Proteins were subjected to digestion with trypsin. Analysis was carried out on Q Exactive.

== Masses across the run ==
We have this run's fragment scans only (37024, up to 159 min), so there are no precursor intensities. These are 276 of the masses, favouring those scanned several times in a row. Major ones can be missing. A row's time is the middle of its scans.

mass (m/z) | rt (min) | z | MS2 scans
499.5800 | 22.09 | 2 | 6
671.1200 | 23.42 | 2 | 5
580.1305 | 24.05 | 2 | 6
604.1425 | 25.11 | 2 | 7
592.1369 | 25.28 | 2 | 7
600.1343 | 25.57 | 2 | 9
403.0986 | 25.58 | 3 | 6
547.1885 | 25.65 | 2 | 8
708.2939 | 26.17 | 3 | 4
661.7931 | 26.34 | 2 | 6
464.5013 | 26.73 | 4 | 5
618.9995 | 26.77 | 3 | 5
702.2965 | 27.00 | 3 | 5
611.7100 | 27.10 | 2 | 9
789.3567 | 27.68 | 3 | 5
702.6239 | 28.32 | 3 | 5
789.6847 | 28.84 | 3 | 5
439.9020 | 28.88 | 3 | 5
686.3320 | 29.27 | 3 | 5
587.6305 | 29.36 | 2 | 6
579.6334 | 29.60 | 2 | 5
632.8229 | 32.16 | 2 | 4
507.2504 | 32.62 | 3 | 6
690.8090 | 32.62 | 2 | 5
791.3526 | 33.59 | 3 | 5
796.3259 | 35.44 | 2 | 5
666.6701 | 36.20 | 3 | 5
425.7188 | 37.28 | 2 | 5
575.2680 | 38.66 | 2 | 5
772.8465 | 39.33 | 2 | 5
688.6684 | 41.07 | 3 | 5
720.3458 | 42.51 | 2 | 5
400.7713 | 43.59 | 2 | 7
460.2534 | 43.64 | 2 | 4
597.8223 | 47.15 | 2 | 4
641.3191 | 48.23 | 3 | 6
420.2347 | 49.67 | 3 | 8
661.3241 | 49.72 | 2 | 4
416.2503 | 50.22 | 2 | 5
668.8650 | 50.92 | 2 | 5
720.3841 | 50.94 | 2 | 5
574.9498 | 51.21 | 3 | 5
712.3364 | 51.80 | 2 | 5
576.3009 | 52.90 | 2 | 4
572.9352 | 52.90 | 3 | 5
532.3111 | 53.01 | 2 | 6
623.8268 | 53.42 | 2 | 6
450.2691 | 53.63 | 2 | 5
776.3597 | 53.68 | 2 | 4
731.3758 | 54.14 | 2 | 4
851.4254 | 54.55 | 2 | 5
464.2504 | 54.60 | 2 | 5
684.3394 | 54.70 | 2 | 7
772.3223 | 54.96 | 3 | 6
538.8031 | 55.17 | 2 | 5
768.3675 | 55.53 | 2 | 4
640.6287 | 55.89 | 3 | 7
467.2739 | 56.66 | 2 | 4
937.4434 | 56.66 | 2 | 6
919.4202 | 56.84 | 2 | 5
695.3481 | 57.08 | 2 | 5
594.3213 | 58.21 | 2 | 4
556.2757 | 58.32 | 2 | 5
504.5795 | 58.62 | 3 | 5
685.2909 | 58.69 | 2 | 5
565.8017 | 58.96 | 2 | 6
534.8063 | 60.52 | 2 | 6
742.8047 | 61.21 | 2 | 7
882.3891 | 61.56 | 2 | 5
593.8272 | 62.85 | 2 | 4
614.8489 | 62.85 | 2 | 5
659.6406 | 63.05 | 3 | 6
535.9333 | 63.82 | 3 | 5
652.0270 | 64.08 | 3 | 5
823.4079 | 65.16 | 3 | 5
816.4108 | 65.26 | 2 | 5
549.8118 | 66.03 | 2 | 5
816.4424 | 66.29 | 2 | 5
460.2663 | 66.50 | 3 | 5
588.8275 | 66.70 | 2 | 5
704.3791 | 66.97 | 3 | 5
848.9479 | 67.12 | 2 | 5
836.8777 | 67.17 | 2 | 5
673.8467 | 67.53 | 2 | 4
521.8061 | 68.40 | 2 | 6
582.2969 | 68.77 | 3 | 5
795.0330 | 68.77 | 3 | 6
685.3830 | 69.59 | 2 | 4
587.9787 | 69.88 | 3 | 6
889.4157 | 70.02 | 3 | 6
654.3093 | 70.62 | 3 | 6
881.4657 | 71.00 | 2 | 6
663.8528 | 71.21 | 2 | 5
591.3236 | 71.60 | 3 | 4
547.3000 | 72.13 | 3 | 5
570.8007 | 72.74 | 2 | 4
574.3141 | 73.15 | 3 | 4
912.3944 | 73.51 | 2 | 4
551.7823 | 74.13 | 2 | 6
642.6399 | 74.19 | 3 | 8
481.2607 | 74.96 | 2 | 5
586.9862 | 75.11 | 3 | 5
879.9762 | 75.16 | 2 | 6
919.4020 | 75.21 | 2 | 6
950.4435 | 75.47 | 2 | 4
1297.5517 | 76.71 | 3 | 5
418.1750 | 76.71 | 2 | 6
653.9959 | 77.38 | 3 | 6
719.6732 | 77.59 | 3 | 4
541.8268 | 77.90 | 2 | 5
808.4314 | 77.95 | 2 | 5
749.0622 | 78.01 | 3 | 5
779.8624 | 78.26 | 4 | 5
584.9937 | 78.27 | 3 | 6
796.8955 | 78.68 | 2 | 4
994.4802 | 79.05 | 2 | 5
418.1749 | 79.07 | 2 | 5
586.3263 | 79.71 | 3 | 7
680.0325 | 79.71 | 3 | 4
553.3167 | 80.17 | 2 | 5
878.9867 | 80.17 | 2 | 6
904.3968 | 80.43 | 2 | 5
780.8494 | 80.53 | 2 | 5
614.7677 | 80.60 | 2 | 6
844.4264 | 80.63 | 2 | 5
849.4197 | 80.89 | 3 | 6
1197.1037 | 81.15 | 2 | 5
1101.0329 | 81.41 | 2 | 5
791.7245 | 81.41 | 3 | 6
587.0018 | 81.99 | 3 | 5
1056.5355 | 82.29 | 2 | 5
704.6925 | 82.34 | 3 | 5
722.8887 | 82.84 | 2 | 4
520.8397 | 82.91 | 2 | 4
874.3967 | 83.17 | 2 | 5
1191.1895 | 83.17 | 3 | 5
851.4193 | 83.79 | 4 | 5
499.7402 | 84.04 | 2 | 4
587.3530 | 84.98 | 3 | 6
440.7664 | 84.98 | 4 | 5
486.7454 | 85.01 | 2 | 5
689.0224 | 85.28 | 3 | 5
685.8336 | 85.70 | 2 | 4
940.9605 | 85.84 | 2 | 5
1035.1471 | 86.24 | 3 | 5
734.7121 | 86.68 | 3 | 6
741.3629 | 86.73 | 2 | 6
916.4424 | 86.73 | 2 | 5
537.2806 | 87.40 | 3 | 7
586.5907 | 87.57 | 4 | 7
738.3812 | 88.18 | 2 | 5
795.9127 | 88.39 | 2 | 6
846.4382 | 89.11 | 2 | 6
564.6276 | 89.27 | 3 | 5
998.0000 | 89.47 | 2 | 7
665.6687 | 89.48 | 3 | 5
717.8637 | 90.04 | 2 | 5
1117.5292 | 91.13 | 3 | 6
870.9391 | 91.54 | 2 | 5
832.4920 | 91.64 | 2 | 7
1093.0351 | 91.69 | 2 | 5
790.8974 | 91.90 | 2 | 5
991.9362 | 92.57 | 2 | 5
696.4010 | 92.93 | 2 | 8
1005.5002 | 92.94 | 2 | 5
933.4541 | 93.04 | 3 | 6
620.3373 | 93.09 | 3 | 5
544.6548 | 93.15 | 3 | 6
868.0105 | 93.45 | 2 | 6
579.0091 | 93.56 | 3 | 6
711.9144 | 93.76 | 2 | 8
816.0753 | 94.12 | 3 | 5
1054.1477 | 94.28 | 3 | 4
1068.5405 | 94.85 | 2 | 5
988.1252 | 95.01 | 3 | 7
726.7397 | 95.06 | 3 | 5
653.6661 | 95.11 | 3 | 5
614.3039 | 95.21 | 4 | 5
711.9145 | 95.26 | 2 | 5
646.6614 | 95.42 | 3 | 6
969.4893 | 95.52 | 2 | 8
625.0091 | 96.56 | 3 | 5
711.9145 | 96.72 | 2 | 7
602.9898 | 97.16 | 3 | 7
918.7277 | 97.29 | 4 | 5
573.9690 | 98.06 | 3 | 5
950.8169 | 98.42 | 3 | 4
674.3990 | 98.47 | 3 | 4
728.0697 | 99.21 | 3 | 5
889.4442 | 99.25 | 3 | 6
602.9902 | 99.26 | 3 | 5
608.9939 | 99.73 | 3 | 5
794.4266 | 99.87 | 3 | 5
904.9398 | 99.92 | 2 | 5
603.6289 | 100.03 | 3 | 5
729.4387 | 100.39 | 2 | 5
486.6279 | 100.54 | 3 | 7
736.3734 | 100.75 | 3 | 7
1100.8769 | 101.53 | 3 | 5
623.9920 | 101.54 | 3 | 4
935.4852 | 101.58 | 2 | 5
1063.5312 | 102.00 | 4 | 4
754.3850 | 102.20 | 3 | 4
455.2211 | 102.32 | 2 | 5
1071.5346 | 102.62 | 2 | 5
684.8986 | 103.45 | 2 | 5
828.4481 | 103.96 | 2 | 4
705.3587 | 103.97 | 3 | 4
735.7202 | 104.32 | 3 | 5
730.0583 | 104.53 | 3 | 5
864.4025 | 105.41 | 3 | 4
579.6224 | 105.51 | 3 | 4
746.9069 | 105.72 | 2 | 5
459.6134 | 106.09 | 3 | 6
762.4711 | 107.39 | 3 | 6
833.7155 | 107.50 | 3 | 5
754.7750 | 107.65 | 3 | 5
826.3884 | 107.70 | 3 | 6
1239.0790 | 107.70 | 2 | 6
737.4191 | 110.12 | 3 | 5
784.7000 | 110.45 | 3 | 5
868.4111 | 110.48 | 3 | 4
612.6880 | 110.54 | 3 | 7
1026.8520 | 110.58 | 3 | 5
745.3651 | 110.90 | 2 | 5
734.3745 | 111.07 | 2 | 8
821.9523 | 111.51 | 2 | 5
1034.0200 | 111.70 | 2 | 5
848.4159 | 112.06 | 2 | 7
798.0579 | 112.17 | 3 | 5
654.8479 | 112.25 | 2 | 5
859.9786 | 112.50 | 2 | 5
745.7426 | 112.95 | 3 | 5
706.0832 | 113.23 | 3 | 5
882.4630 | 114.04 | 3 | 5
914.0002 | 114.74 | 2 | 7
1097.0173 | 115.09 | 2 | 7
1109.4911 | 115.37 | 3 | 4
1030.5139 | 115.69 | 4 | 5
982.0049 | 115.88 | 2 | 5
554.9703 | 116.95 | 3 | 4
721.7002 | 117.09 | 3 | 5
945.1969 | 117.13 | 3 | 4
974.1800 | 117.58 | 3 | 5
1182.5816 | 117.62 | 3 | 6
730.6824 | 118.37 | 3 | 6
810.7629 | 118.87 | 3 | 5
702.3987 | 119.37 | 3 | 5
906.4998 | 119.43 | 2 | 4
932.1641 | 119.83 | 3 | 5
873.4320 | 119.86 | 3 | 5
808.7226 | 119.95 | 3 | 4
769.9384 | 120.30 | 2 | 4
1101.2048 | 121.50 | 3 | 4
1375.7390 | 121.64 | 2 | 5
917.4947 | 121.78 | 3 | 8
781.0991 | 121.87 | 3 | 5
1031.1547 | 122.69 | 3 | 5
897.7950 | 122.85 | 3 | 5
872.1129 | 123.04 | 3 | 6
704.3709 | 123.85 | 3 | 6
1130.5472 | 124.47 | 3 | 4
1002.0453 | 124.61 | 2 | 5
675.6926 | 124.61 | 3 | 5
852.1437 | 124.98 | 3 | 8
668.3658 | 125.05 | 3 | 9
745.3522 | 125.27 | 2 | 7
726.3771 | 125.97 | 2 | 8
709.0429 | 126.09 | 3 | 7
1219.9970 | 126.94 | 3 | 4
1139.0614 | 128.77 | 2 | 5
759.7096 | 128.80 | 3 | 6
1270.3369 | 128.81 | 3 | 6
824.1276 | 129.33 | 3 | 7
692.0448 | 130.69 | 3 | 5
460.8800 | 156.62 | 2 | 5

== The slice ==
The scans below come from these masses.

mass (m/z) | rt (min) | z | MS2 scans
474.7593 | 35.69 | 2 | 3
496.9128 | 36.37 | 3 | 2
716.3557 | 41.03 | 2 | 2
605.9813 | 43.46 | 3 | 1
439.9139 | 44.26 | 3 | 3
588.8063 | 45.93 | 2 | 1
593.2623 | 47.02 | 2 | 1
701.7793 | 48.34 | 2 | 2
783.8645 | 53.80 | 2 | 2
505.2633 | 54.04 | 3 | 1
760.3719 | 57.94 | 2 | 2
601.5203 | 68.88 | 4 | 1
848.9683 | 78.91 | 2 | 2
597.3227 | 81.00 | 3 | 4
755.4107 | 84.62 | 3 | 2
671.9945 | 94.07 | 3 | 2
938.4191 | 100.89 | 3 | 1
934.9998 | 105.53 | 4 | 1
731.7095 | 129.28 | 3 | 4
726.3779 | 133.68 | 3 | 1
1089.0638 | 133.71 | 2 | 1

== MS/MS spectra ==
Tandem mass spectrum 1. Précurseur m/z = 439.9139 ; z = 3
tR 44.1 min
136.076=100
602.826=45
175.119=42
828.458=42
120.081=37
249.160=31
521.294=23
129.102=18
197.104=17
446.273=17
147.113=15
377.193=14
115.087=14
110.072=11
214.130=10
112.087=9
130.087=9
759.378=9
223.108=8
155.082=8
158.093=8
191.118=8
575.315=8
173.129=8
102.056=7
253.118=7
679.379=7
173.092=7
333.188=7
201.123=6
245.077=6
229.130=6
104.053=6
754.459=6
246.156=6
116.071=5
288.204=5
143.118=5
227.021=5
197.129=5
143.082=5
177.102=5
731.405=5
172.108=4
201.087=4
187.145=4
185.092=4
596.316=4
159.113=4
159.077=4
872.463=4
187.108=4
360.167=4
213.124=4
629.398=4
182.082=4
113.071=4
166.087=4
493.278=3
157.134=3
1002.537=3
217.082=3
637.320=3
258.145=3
Hits:
  IYGRPGVELSAR 0.99
Peak assignments: y1 175.119, y2 246.156, y3 333.188, y4 446.273, y5 575.315, y7 731.405, y8 828.458, y10^2 521.294, y11^2 602.826, b8 872.463, b9^2 493.278, y1-NH3 158.093, y2-NH3 229.130, a2 249.160, int PG 155.082, int SA 159.077, int LS-CO 173.129, int LS 201.123, int GR 214.130, int YGR 377.193, Imm-E 102.056, Imm-R-NH3 112.087, Imm-Y 136.076

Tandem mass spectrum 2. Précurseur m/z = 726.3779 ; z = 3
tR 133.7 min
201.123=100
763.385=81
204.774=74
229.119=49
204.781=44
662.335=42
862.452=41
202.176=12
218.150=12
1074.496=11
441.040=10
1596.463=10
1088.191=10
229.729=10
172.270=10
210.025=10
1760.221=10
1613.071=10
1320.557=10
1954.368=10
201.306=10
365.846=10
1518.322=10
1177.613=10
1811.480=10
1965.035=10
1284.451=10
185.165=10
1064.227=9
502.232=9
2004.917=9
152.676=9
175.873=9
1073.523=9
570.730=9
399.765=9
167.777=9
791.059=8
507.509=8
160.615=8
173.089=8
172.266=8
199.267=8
Hits:
  DLTSWINGIMALVTSDELAK 0.90
Peak assignments: y2 218.150, y6 662.335, y7 763.385, y8 862.452, y11 1177.613, b2 229.119, a2 201.123

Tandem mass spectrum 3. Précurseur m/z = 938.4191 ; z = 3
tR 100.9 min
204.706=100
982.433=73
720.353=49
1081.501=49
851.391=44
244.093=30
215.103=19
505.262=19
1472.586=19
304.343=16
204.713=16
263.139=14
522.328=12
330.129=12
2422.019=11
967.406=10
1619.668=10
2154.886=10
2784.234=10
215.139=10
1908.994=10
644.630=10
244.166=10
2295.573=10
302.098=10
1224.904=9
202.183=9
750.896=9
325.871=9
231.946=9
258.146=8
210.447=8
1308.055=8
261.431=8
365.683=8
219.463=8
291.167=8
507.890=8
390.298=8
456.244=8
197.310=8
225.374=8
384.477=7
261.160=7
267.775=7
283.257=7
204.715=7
Hits:
  DVDADGSGHIDFNEFLVMMSQTQEK 0.90
Peak assignments: y4 505.262, y6 720.353, y7 851.391, y8 982.433, y9 1081.501, b2 215.103, b3 330.129, b10 967.406, b14 1472.586, b15 1619.668, y2-H2O 258.146, int NE 244.093, int FL 261.160, int DAD 302.098

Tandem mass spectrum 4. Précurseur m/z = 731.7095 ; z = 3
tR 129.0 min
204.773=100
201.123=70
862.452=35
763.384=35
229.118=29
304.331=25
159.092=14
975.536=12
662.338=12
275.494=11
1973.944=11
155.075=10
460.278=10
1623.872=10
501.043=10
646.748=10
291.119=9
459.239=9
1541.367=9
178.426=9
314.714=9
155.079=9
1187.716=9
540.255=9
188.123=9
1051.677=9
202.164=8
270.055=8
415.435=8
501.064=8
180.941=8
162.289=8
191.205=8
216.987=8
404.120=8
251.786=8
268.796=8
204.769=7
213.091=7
Relative to scan 2, this peptide measures about 15.99 Da heavier. Shared peaks include that scan's b2, y6, y7 and y8.
Hits:
  DLTSWINGIM[Oxidation]ALVTSDELAK 0.90
Peak assignments: y4 460.278, y6 662.338, y7 763.384, y8 862.452, y9 975.536, b2 229.118, a2 201.123, Imm-W 159.092

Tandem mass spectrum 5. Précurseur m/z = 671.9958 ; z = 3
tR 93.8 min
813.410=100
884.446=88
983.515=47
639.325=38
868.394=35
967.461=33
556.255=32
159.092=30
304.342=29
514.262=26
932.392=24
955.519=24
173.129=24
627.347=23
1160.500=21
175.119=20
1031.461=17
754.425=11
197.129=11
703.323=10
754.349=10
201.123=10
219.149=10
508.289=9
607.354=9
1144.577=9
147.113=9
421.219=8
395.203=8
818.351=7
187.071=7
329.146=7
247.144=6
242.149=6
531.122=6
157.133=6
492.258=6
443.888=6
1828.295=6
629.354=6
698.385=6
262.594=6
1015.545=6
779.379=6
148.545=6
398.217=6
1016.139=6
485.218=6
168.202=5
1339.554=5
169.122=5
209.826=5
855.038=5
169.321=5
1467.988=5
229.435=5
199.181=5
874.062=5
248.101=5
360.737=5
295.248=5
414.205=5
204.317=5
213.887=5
Hits:
  RLEDLADAVVNDFAYM[Oxidation]R 0.99
Peak assignments: y1 175.119, y3 485.218, y4 556.255, y5 703.323, y6 818.351, y7 932.392, y8 1031.461, b4 514.262, b5 627.347, b6 698.385, b7 813.410, b8 884.446, b9 983.515, b9^2 492.258, y3-CH4SO 421.219, y5-CH4SO 639.325, y6-CH4SO 754.349, y7-CH4SO 868.394, y8-CH4SO 967.461, a9 955.519, int AD 187.071, int VND 329.146

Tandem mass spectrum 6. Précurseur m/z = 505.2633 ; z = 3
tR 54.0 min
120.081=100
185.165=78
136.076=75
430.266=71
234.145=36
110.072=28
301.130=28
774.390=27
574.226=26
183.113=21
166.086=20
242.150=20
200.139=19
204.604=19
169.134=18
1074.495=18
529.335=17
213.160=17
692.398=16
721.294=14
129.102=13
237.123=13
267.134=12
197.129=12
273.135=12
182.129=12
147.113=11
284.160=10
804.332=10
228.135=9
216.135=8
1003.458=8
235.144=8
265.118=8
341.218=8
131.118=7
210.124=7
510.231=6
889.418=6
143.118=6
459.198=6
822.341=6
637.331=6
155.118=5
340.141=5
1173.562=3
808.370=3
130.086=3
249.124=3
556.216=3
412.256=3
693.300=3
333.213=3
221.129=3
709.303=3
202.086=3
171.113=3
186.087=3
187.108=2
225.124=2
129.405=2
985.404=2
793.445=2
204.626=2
Hits:
  VLQVANDHRDVTF 0.99
Peak assignments: y1 166.086, y2 267.134, y5 637.331, y6 774.390, y7 889.418, y8 1003.458, y9 1074.495, y10 1173.562, b2 213.160, b3 341.218, y2-H2O 249.124, a2 185.165, int LQVA 412.256, Imm-H 110.072, Imm-F 120.081

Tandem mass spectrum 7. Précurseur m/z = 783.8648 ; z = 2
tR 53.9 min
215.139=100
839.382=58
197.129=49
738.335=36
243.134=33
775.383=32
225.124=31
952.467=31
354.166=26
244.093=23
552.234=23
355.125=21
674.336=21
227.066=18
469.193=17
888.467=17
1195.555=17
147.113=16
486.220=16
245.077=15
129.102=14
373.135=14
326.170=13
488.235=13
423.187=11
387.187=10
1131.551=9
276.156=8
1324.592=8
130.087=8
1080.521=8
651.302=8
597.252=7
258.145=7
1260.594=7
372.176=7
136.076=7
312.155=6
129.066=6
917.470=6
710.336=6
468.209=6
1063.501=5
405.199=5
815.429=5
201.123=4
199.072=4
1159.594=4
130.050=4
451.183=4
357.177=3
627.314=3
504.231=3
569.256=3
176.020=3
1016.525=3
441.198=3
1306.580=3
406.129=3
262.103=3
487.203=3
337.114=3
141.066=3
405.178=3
Hits:
  ELEDQLTSVM[Oxidation]EEK 0.99
Peak assignments: y1 147.113, y2 276.156, y3 405.199, y4 552.234, y5 651.302, y6 738.335, y7 839.382, y8 952.467, y9 1080.521, y10 1195.555, y11 1324.592, b2 243.134, b3 372.176, b4 487.203, y1-H2O 129.102, y1-NH3 130.087, y2-H2O 258.145, y3-H2O 387.187, y4-CH4SO 488.235, y6-CH4SO 674.336, y7-CH4SO 775.383, y8-CH4SO 888.467, y9-CH4SO 1016.525, y9-NH3 1063.501, y10-CH4SO 1131.551, y11-CH4SO 1260.594, y11-H2O 1306.580, b2-H2O 225.124, b3-H2O 354.166, b4-H2O 469.193, b5-H2O 597.252, b6-H2O 710.336, a2 215.139, int ED-H2O 227.066, int DQ 244.093, int ED 245.077, int EDQ-H2O 355.125, int DQL 357.177, int EDQ 373.135, int M[Oxidation]EE 406.129, int LEDQ 486.220

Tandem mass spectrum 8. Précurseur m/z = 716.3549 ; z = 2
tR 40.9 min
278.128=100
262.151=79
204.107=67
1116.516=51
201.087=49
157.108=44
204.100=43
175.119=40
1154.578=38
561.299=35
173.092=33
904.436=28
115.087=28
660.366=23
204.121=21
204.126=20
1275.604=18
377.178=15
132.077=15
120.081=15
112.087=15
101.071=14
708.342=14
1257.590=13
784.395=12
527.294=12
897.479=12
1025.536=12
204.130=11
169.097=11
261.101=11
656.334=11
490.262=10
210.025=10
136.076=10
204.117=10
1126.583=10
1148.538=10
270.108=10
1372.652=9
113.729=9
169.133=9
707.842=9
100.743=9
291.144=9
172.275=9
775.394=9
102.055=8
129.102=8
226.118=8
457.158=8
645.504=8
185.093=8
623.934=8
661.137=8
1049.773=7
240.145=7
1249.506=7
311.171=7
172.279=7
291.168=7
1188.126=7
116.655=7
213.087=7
Hits:
  RQIEEQLQECR 0.99
Peak assignments: y1 175.119, y2 278.128, y10 1275.604, b4 527.294, b5 656.334, b6 784.395, b7 897.479, b8 1025.536, b9 1154.578, b10 1257.590, y1-H2O 157.108, y2-NH3 261.101, a9 1126.583, p-NH3^2 707.842, Imm-Q 101.071, Imm-E 102.055, Imm-R-NH3 112.087, p-NH3^2+i 708.342

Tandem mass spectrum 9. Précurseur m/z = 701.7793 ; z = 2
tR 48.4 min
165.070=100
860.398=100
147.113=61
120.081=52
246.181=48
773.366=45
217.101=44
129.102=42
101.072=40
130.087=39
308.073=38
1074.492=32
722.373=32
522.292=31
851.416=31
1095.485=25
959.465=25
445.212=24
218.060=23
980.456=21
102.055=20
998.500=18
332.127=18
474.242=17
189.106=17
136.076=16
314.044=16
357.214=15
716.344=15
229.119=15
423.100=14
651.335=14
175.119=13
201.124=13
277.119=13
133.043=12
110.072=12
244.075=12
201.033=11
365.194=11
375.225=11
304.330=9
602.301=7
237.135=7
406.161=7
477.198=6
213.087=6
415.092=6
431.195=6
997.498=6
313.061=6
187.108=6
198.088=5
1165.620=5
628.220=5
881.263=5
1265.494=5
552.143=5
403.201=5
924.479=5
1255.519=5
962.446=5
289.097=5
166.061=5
Hits:
  M[Oxidation]C[Carbamidomethyl]DEEAEFEVK 0.99
Peak assignments: y1 147.113, y2 246.181, y3 375.225, y4 522.292, y5 651.335, y6 722.373, y7 851.416, y8 980.456, y9 1095.485, y10 1255.519, b2 308.073, b3 423.100, b4 552.143, b7 881.263, y1-H2O 129.102, y1-NH3 130.087, y3-H2O 357.214, y8-H2O 962.446, b2-CH4SO 244.075, int EFE 406.161, int EAEF 477.198, Imm-E 102.055, Imm-F 120.081, Imm-C(cam) 133.043

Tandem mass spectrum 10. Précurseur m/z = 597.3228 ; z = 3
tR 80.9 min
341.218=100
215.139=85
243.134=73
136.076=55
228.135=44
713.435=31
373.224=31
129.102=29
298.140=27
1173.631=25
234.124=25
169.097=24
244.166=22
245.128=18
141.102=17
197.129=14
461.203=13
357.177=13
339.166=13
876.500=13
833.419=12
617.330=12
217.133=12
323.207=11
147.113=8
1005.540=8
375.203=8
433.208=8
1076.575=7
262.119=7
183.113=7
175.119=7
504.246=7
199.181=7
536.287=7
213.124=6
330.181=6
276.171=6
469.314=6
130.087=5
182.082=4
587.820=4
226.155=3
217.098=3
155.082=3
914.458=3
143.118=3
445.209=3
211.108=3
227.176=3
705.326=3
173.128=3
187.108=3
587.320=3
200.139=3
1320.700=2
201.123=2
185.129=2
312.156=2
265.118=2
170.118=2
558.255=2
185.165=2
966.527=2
Hits: no reliable match

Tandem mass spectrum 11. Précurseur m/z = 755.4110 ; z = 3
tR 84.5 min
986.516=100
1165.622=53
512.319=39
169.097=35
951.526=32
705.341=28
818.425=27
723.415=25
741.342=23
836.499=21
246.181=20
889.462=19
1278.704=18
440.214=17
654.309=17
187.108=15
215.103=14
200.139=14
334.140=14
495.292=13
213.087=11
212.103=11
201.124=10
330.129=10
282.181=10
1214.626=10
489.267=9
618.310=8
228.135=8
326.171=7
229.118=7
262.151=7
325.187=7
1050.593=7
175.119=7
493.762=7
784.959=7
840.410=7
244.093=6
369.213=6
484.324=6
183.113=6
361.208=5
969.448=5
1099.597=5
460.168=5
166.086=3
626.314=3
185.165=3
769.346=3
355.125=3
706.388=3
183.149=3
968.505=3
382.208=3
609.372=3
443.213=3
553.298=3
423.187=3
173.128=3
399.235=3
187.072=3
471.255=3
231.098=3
Hits:
  KGVNLPNIDVDLPALSEQDVK 0.99
Peak assignments: y2 246.181, y3 361.208, y4 489.267, y5 618.310, y6 705.341, y7 818.425, y8 889.462, y9 986.516, y9^2 493.762, y10 1099.597, y11 1214.626, b4 399.235, b5 512.319, b6 609.372, b7 723.415, b8 836.499, b9 951.526, b10 1050.593, b11 1165.622, b12 1278.704, y4-H2O 471.255, y9-H2O 968.505, b2-NH3 169.097, b4-NH3 382.208, b5-NH3 495.292, b7-NH3 706.388, a5 484.324, int LS-CO 173.128, int LS-H2O 183.113, int DV-CO 187.108, int NL-CO 200.139, int LS 201.124, int PN 212.103, int DV 215.103, int NL 228.135, int ID 229.118, int QD 244.093, int LPA 282.181, int NLP 325.187, int DLP 326.171, int DVD 330.129, int PALS 369.213, int PNID 440.214, int IDVD 443.213, int SEQD 460.168, int PALSEQ 626.314, int PNIDVD 654.309

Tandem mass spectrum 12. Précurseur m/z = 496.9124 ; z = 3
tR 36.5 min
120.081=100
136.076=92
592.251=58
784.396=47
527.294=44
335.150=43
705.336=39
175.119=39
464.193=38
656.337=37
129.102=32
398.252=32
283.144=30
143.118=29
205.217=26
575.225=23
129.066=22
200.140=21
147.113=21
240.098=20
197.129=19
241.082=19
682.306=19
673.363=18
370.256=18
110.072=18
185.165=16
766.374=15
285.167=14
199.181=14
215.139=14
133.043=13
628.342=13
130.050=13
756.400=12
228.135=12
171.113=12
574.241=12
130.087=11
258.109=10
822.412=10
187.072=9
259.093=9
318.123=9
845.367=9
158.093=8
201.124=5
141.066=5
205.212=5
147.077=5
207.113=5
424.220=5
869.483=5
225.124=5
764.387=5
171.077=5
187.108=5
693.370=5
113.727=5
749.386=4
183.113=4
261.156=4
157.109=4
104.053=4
Relative to scan 8, this peptide measures about 57.02 Da heavier. Shared peaks include scan 8's b4, b5, b6 and y1. Shifted by that mass: scan 8's y2 to 335.150.
Hits:
  RQIEEQLQEC[Carbamidomethyl]R 0.99
Peak assignments: y1 175.119, y2 335.150, y3 464.193, y4 592.251, y5 705.336, b2 285.167, b3 398.252, b4 527.294, b5 656.337, b6 784.396, y1-H2O 157.109, y1-NH3 158.093, y2-NH3 318.123, y4-H2O 574.241, y4-NH3 575.225, a3 370.256, a5 628.342, a6 756.400, Imm-C(cam) 133.043

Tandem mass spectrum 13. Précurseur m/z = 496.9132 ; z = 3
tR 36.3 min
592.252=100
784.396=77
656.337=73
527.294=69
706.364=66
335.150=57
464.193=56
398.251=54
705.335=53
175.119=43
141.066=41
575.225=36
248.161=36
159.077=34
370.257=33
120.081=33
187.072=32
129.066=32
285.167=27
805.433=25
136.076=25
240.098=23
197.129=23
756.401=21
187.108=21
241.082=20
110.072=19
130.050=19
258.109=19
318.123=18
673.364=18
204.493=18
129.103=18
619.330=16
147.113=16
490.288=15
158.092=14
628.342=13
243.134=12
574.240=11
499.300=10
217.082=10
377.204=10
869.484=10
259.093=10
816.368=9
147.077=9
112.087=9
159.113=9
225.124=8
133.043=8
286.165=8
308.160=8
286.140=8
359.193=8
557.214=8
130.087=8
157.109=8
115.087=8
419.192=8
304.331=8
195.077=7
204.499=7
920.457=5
Same precursor as scan 12 and at about the same time. The peaks in common include that scan's b4, b5, b6, y1, y2, y3, y4 and y5.
Hits:
  RQIEEQLQEC[Carbamidomethyl]R 0.99
Peak assignments: y1 175.119, y2 335.150, y3 464.193, y4 592.252, y5 705.335, b2 285.167, b3 398.251, b4 527.294, b5 656.337, b6 784.396, y1-H2O 157.109, y1-NH3 158.092, y2-NH3 318.123, y4-H2O 574.240, y4-NH3 575.225, y6-NH3 816.368, a3 370.257, a4 499.300, a5 628.342, a6 756.401, int IE-H2O 225.124, int EQ-H2O 240.098, int EE-H2O 241.082, int IE 243.134, int EQ 258.109, int EE 259.093, Imm-R-NH3 112.087, Imm-C(cam) 133.043

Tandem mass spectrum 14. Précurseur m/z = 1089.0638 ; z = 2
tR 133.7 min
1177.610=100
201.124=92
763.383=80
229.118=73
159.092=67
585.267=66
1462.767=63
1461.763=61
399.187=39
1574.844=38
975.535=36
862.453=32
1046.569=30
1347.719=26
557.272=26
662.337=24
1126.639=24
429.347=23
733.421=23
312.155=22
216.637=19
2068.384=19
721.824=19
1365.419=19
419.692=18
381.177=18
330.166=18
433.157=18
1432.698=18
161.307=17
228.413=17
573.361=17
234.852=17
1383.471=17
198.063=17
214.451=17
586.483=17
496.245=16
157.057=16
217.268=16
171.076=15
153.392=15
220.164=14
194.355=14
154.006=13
The same neutral mass as scan 2, in a different charge state and at about the same time. Recurring here: that scan's b2, y6, y7, y8 and y11.
Hits:
  DLTSWINGIMALVTSDELAK 0.99
Peak assignments: y6 662.337, y7 763.383, y8 862.453, y9 975.535, y10 1046.569, y11 1177.610, y13 1347.719, y14 1461.763, y15 1574.844, b2 229.118, b3 330.166, b3-H2O 312.155, b4-H2O 399.187, b5-H2O 585.267, a2 201.124, int TSDE 433.157, Imm-W 159.092, y14+i 1462.767

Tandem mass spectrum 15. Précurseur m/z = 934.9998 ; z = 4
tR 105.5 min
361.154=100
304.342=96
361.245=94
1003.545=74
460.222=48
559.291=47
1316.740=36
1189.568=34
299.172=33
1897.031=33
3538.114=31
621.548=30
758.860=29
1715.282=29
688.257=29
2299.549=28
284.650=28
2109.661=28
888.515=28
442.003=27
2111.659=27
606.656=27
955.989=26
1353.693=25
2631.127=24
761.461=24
Hits:
  NVM[Oxidation]VVGSGLMGAGIAQVAAVTNHQVTLVDQTNAILTK 0.60
  something unlisted 0.40
Peak assignments: y3 361.245, y8 888.515, y9 1003.545, y12 1316.740, b3 361.154, b4 460.222, b5 559.291, b13 1189.568, int AQV 299.172

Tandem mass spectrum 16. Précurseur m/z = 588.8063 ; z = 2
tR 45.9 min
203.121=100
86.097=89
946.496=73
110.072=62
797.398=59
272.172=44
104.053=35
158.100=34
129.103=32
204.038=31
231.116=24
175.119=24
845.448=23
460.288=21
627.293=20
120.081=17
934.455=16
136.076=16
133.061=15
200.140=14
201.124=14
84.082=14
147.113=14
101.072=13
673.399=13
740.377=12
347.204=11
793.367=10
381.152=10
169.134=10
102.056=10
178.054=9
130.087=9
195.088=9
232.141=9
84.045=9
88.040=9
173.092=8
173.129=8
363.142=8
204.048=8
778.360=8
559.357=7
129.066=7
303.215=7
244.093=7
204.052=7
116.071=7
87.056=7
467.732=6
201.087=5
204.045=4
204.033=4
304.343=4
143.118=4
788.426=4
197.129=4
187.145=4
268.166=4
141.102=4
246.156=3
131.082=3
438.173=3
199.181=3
Hits:
  MVTGDNVITAR 0.99
Peak assignments: y1 175.119, y2 246.156, y3 347.204, y4 460.288, y5 559.357, y6 673.399, y7 788.426, y8 845.448, y9 946.496, b2 231.116, a2 203.121, Imm-L/I 86.097, Imm-N 87.056, Imm-D 88.040, Imm-M 104.053
Apparently also in the isolation window: DQHGIASYMR (2+, m/z 589.28): b2 244.093, b3 381.152, b4 438.173, y5 627.293, y6 740.377, y7 797.398, y8 934.455

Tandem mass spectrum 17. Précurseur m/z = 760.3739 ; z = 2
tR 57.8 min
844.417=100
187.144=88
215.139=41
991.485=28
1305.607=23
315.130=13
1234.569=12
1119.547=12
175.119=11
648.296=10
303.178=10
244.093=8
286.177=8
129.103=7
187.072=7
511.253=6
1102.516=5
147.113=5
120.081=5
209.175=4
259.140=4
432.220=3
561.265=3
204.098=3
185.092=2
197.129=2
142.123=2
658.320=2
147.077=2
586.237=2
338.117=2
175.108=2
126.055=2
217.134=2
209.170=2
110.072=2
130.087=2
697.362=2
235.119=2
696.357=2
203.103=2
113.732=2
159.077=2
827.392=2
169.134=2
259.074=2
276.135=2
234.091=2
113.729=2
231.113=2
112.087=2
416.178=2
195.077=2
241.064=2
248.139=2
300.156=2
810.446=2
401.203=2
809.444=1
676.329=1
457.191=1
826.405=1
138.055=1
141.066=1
Hits:
  TIADQFPVSEEGAR 0.99
Peak assignments: y1 175.119, y3 303.178, y4 432.220, y5 561.265, y6 648.296, y8 844.417, y9 991.485, y10 1119.547, y11 1234.569, y12 1305.607, b2 215.139, b3 286.177, b4 401.203, b6 676.329, y8-H2O 826.405, y8-NH3 827.392, y10-NH3 1102.516, b2-H2O 197.129, b5-H2O 511.253, b6-H2O 658.320, a2 187.144, int AD-CO 159.077, int AD 187.072, int DQ 244.093, int QF-CO 248.139, int QF 276.135, int IAD 300.156, int ADQ 315.130, Imm-R-NH3 112.087, Imm-F 120.081

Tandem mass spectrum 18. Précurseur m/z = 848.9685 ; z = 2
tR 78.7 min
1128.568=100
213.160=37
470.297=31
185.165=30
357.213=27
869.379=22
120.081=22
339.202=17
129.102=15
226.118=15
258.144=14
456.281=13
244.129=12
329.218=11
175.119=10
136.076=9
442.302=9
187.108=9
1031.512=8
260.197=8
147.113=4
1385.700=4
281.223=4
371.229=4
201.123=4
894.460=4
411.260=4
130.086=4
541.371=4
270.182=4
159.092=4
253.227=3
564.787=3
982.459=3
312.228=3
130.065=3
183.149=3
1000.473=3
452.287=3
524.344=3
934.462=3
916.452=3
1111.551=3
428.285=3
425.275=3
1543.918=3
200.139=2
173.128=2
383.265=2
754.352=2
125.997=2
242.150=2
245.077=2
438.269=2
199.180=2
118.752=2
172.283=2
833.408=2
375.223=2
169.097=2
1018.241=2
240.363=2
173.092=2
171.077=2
Hits:
  VLVSGLPPTGSWQDLK 0.99
Peak assignments: y1 147.113, y2 260.197, y3 375.223, y7 833.408, y8 934.462, y9 1031.512, y10 1128.568, y10^2 564.787, y13 1385.700, b2 213.160, b3 312.228, b5 456.281, y1-H2O 129.102, y1-NH3 130.086, y3-H2O 357.213, y8-H2O 916.452, b5-H2O 438.269, a2 185.165, a5 428.285, int VS-H2O 169.097, int VS 187.108, int VSG-H2O 226.118, int VSG 244.129, int SGL 258.144, Imm-W 159.092

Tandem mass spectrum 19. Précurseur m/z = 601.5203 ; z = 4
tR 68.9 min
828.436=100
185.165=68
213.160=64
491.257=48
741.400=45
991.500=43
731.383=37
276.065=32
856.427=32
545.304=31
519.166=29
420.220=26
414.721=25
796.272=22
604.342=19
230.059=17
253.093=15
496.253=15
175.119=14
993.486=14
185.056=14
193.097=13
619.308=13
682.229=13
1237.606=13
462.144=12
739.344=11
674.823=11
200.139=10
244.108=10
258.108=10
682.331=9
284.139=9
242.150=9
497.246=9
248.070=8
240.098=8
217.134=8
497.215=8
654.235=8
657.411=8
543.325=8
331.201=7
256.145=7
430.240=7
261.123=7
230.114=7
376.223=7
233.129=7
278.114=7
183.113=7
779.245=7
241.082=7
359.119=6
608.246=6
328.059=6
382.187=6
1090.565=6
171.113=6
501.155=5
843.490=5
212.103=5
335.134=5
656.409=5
Hits:
  C[Carbamidomethyl]DWGYNIQEPFHDHLAGSTR 0.99
Peak assignments: y1 175.119, y4 420.220, y5 491.257, y6 604.342, y7 741.400, y8 856.427, y9 993.486, y9^2 497.246, y11 1237.606, y11^2 619.308, b2 276.065, b3 462.144, b4 519.166, b5 682.229, b6 796.272, y12-H2O^2 674.823, y13-NH3^2 739.344, b4-H2O 501.155, b6-NH3 779.245, a2 248.070, a5 654.235, int LAG 242.150, int GYN 335.134, int PFH 382.187, int PFHD 497.215

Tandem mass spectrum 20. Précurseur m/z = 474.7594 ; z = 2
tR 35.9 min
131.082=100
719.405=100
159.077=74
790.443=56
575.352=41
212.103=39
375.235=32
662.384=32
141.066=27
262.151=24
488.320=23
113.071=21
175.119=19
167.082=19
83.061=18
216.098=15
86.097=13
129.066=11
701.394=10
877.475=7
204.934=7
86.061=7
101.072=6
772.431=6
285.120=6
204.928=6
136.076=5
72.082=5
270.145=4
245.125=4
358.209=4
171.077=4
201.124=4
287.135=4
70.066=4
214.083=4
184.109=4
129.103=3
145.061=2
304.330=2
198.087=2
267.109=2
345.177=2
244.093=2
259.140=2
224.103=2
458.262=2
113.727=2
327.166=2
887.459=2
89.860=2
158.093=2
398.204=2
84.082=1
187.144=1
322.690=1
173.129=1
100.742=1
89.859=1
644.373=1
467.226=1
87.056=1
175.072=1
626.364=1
Hits:
  ASAGSSLISR 0.99
Peak assignments: y1 175.119, y2 262.151, y3 375.235, y4 488.320, y5 575.352, y6 662.384, y7 719.405, y8 790.443, y9 877.475, b2 159.077, b4 287.135, y1-NH3 158.093, y2-NH3 245.125, y3-NH3 358.209, y6-H2O 644.373, y6-H2O^2 322.690, y7-H2O 701.394, y8-H2O 772.431, b2-H2O 141.066, b3-H2O 212.103, a2 131.082, a4 259.140, int AG-CO 101.072, int AG 129.066, int GS 145.061, int SL-CO 173.129, int SS 175.072, int SAG-H2O 198.087, int SL 201.124, int SAG 216.098, int GSSL 345.177, Imm-L/I 86.097

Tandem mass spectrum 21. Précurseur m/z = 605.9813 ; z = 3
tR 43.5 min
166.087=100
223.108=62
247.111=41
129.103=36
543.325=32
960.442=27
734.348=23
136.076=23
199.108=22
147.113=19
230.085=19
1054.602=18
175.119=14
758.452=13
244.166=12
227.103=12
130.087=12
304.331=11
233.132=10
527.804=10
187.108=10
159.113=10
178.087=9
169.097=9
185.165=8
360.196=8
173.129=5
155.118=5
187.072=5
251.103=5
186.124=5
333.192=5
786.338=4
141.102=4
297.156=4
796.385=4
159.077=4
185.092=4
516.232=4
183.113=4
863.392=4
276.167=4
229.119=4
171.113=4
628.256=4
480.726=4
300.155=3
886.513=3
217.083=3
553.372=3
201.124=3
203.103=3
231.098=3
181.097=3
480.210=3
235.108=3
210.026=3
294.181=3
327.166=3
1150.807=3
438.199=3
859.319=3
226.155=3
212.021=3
Hits:
  VM[Oxidation]LGETDPAQSKPGTIR 0.90
Peak assignments: y1 175.119, y5 543.325, y7 758.452, y8 886.513, y10 1054.602, y10^2 527.804, b2 247.111, b3 360.196, y3-H2O^2 186.124, b2-CH4SO 183.113, int PAQ 297.156, int LGE 300.155

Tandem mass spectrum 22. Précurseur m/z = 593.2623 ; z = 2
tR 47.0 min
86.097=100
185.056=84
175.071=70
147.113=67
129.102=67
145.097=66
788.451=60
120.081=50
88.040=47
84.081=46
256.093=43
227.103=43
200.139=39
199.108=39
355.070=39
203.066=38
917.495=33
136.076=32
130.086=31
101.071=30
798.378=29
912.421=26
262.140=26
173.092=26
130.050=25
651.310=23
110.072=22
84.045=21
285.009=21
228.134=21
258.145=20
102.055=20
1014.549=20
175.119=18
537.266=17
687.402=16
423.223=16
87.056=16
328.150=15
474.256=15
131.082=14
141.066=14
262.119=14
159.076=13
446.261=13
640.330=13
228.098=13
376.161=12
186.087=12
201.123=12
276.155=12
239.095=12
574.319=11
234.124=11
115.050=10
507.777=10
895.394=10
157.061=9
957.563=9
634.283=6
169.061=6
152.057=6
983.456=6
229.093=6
Hits:
  DSANFNNFEK 0.99
Peak assignments: y1 147.113, y2 276.155, y3 423.223, y4 537.266, y5 651.310, y6 798.378, y7 912.421, y8 983.456, b2 203.066, y1-H2O 129.102, y1-NH3 130.086, y2-H2O 258.145, y5-NH3 634.283, y7-NH3 895.394, b2-H2O 185.056, b3-H2O 256.093, a1 88.040, a2 175.071, int NFN 376.161, Imm-E-H2O 84.045, Imm-K-NH3 84.081, Imm-N 87.056, Imm-E 102.055, Imm-F 120.081

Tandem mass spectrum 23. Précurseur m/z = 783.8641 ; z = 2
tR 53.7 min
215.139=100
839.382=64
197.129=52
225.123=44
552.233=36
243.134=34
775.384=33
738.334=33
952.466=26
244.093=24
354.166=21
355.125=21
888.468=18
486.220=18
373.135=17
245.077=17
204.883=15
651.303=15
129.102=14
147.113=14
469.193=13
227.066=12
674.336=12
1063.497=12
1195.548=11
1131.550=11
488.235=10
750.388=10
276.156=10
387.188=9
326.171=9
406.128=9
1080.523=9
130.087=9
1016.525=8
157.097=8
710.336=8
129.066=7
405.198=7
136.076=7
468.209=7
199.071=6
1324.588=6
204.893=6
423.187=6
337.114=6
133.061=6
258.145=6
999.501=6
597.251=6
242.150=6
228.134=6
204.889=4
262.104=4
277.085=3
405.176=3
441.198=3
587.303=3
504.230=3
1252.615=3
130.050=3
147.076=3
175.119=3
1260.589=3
Same precursor as scan 7 and at about the same time. The peaks in common include that scan's y4, y5, y6, y7, y8, y9, y10 and y11.
Hits:
  ELEDQLTSVM[Oxidation]EEK 0.99
Peak assignments: y1 147.113, y2 276.156, y3 405.198, y4 552.233, y5 651.303, y6 738.334, y7 839.382, y8 952.466, y9 1080.523, y10 1195.548, y11 1324.588, b2 243.134, y1-H2O 129.102, y1-NH3 130.087, y2-H2O 258.145, y3-H2O 387.188, y4-CH4SO 488.235, y5-CH4SO 587.303, y6-CH4SO 674.336, y7-CH4SO 775.384, y8-CH4SO 888.468, y9-CH4SO 1016.525, y9-NH3 1063.497, y10-CH4SO 1131.550, y11-CH4SO 1260.589, b2-H2O 225.123, b3-H2O 354.166, b4-H2O 469.193, b5-H2O 597.251, b6-H2O 710.336, a2 215.139, int ED-H2O 227.066, int QL 242.150, int DQ 244.093, int ED 245.077, int M[Oxidation]E 277.085, int EDQ-H2O 355.125, int EDQ 373.135, int M[Oxidation]EE 406.128, int LEDQ 486.220

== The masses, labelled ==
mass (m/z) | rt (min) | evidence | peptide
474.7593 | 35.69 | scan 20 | ASAGSSLISR
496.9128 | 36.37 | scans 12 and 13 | RQIEEQLQEC[Carbamidomethyl]R
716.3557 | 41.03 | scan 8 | RQIEEQLQECR
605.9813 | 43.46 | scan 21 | VM[Oxidation]LGETDPAQSKPGTIR
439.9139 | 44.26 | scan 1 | IYGRPGVELSAR
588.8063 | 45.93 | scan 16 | MVTGDNVITAR
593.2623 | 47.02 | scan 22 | DSANFNNFEK
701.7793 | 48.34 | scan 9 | M[Oxidation]C[Carbamidomethyl]DEEAEFEVK
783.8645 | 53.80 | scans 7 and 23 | ELEDQLTSVM[Oxidation]EEK
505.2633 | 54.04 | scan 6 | VLQVANDHRDVTF
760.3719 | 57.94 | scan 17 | TIADQFPVSEEGAR
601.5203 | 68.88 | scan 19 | C[Carbamidomethyl]DWGYNIQEPFHDHLAGSTR
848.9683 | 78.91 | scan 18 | VLVSGLPPTGSWQDLK
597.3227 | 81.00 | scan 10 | no label
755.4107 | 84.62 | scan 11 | KGVNLPNIDVDLPALSEQDVK
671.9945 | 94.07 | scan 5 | RLEDLADAVVNDFAYM[Oxidation]R
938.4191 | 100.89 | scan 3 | DVDADGSGHIDFNEFLVMMSQTQEK
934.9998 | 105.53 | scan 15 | NVM[Oxidation]VVGSGLMGAGIAQVAAVTNHQVTLVDQTNAILTK (uncertain)
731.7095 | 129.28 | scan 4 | DLTSWINGIM[Oxidation]ALVTSDELAK
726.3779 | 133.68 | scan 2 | DLTSWINGIMALVTSDELAK
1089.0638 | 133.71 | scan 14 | DLTSWINGIMALVTSDELAK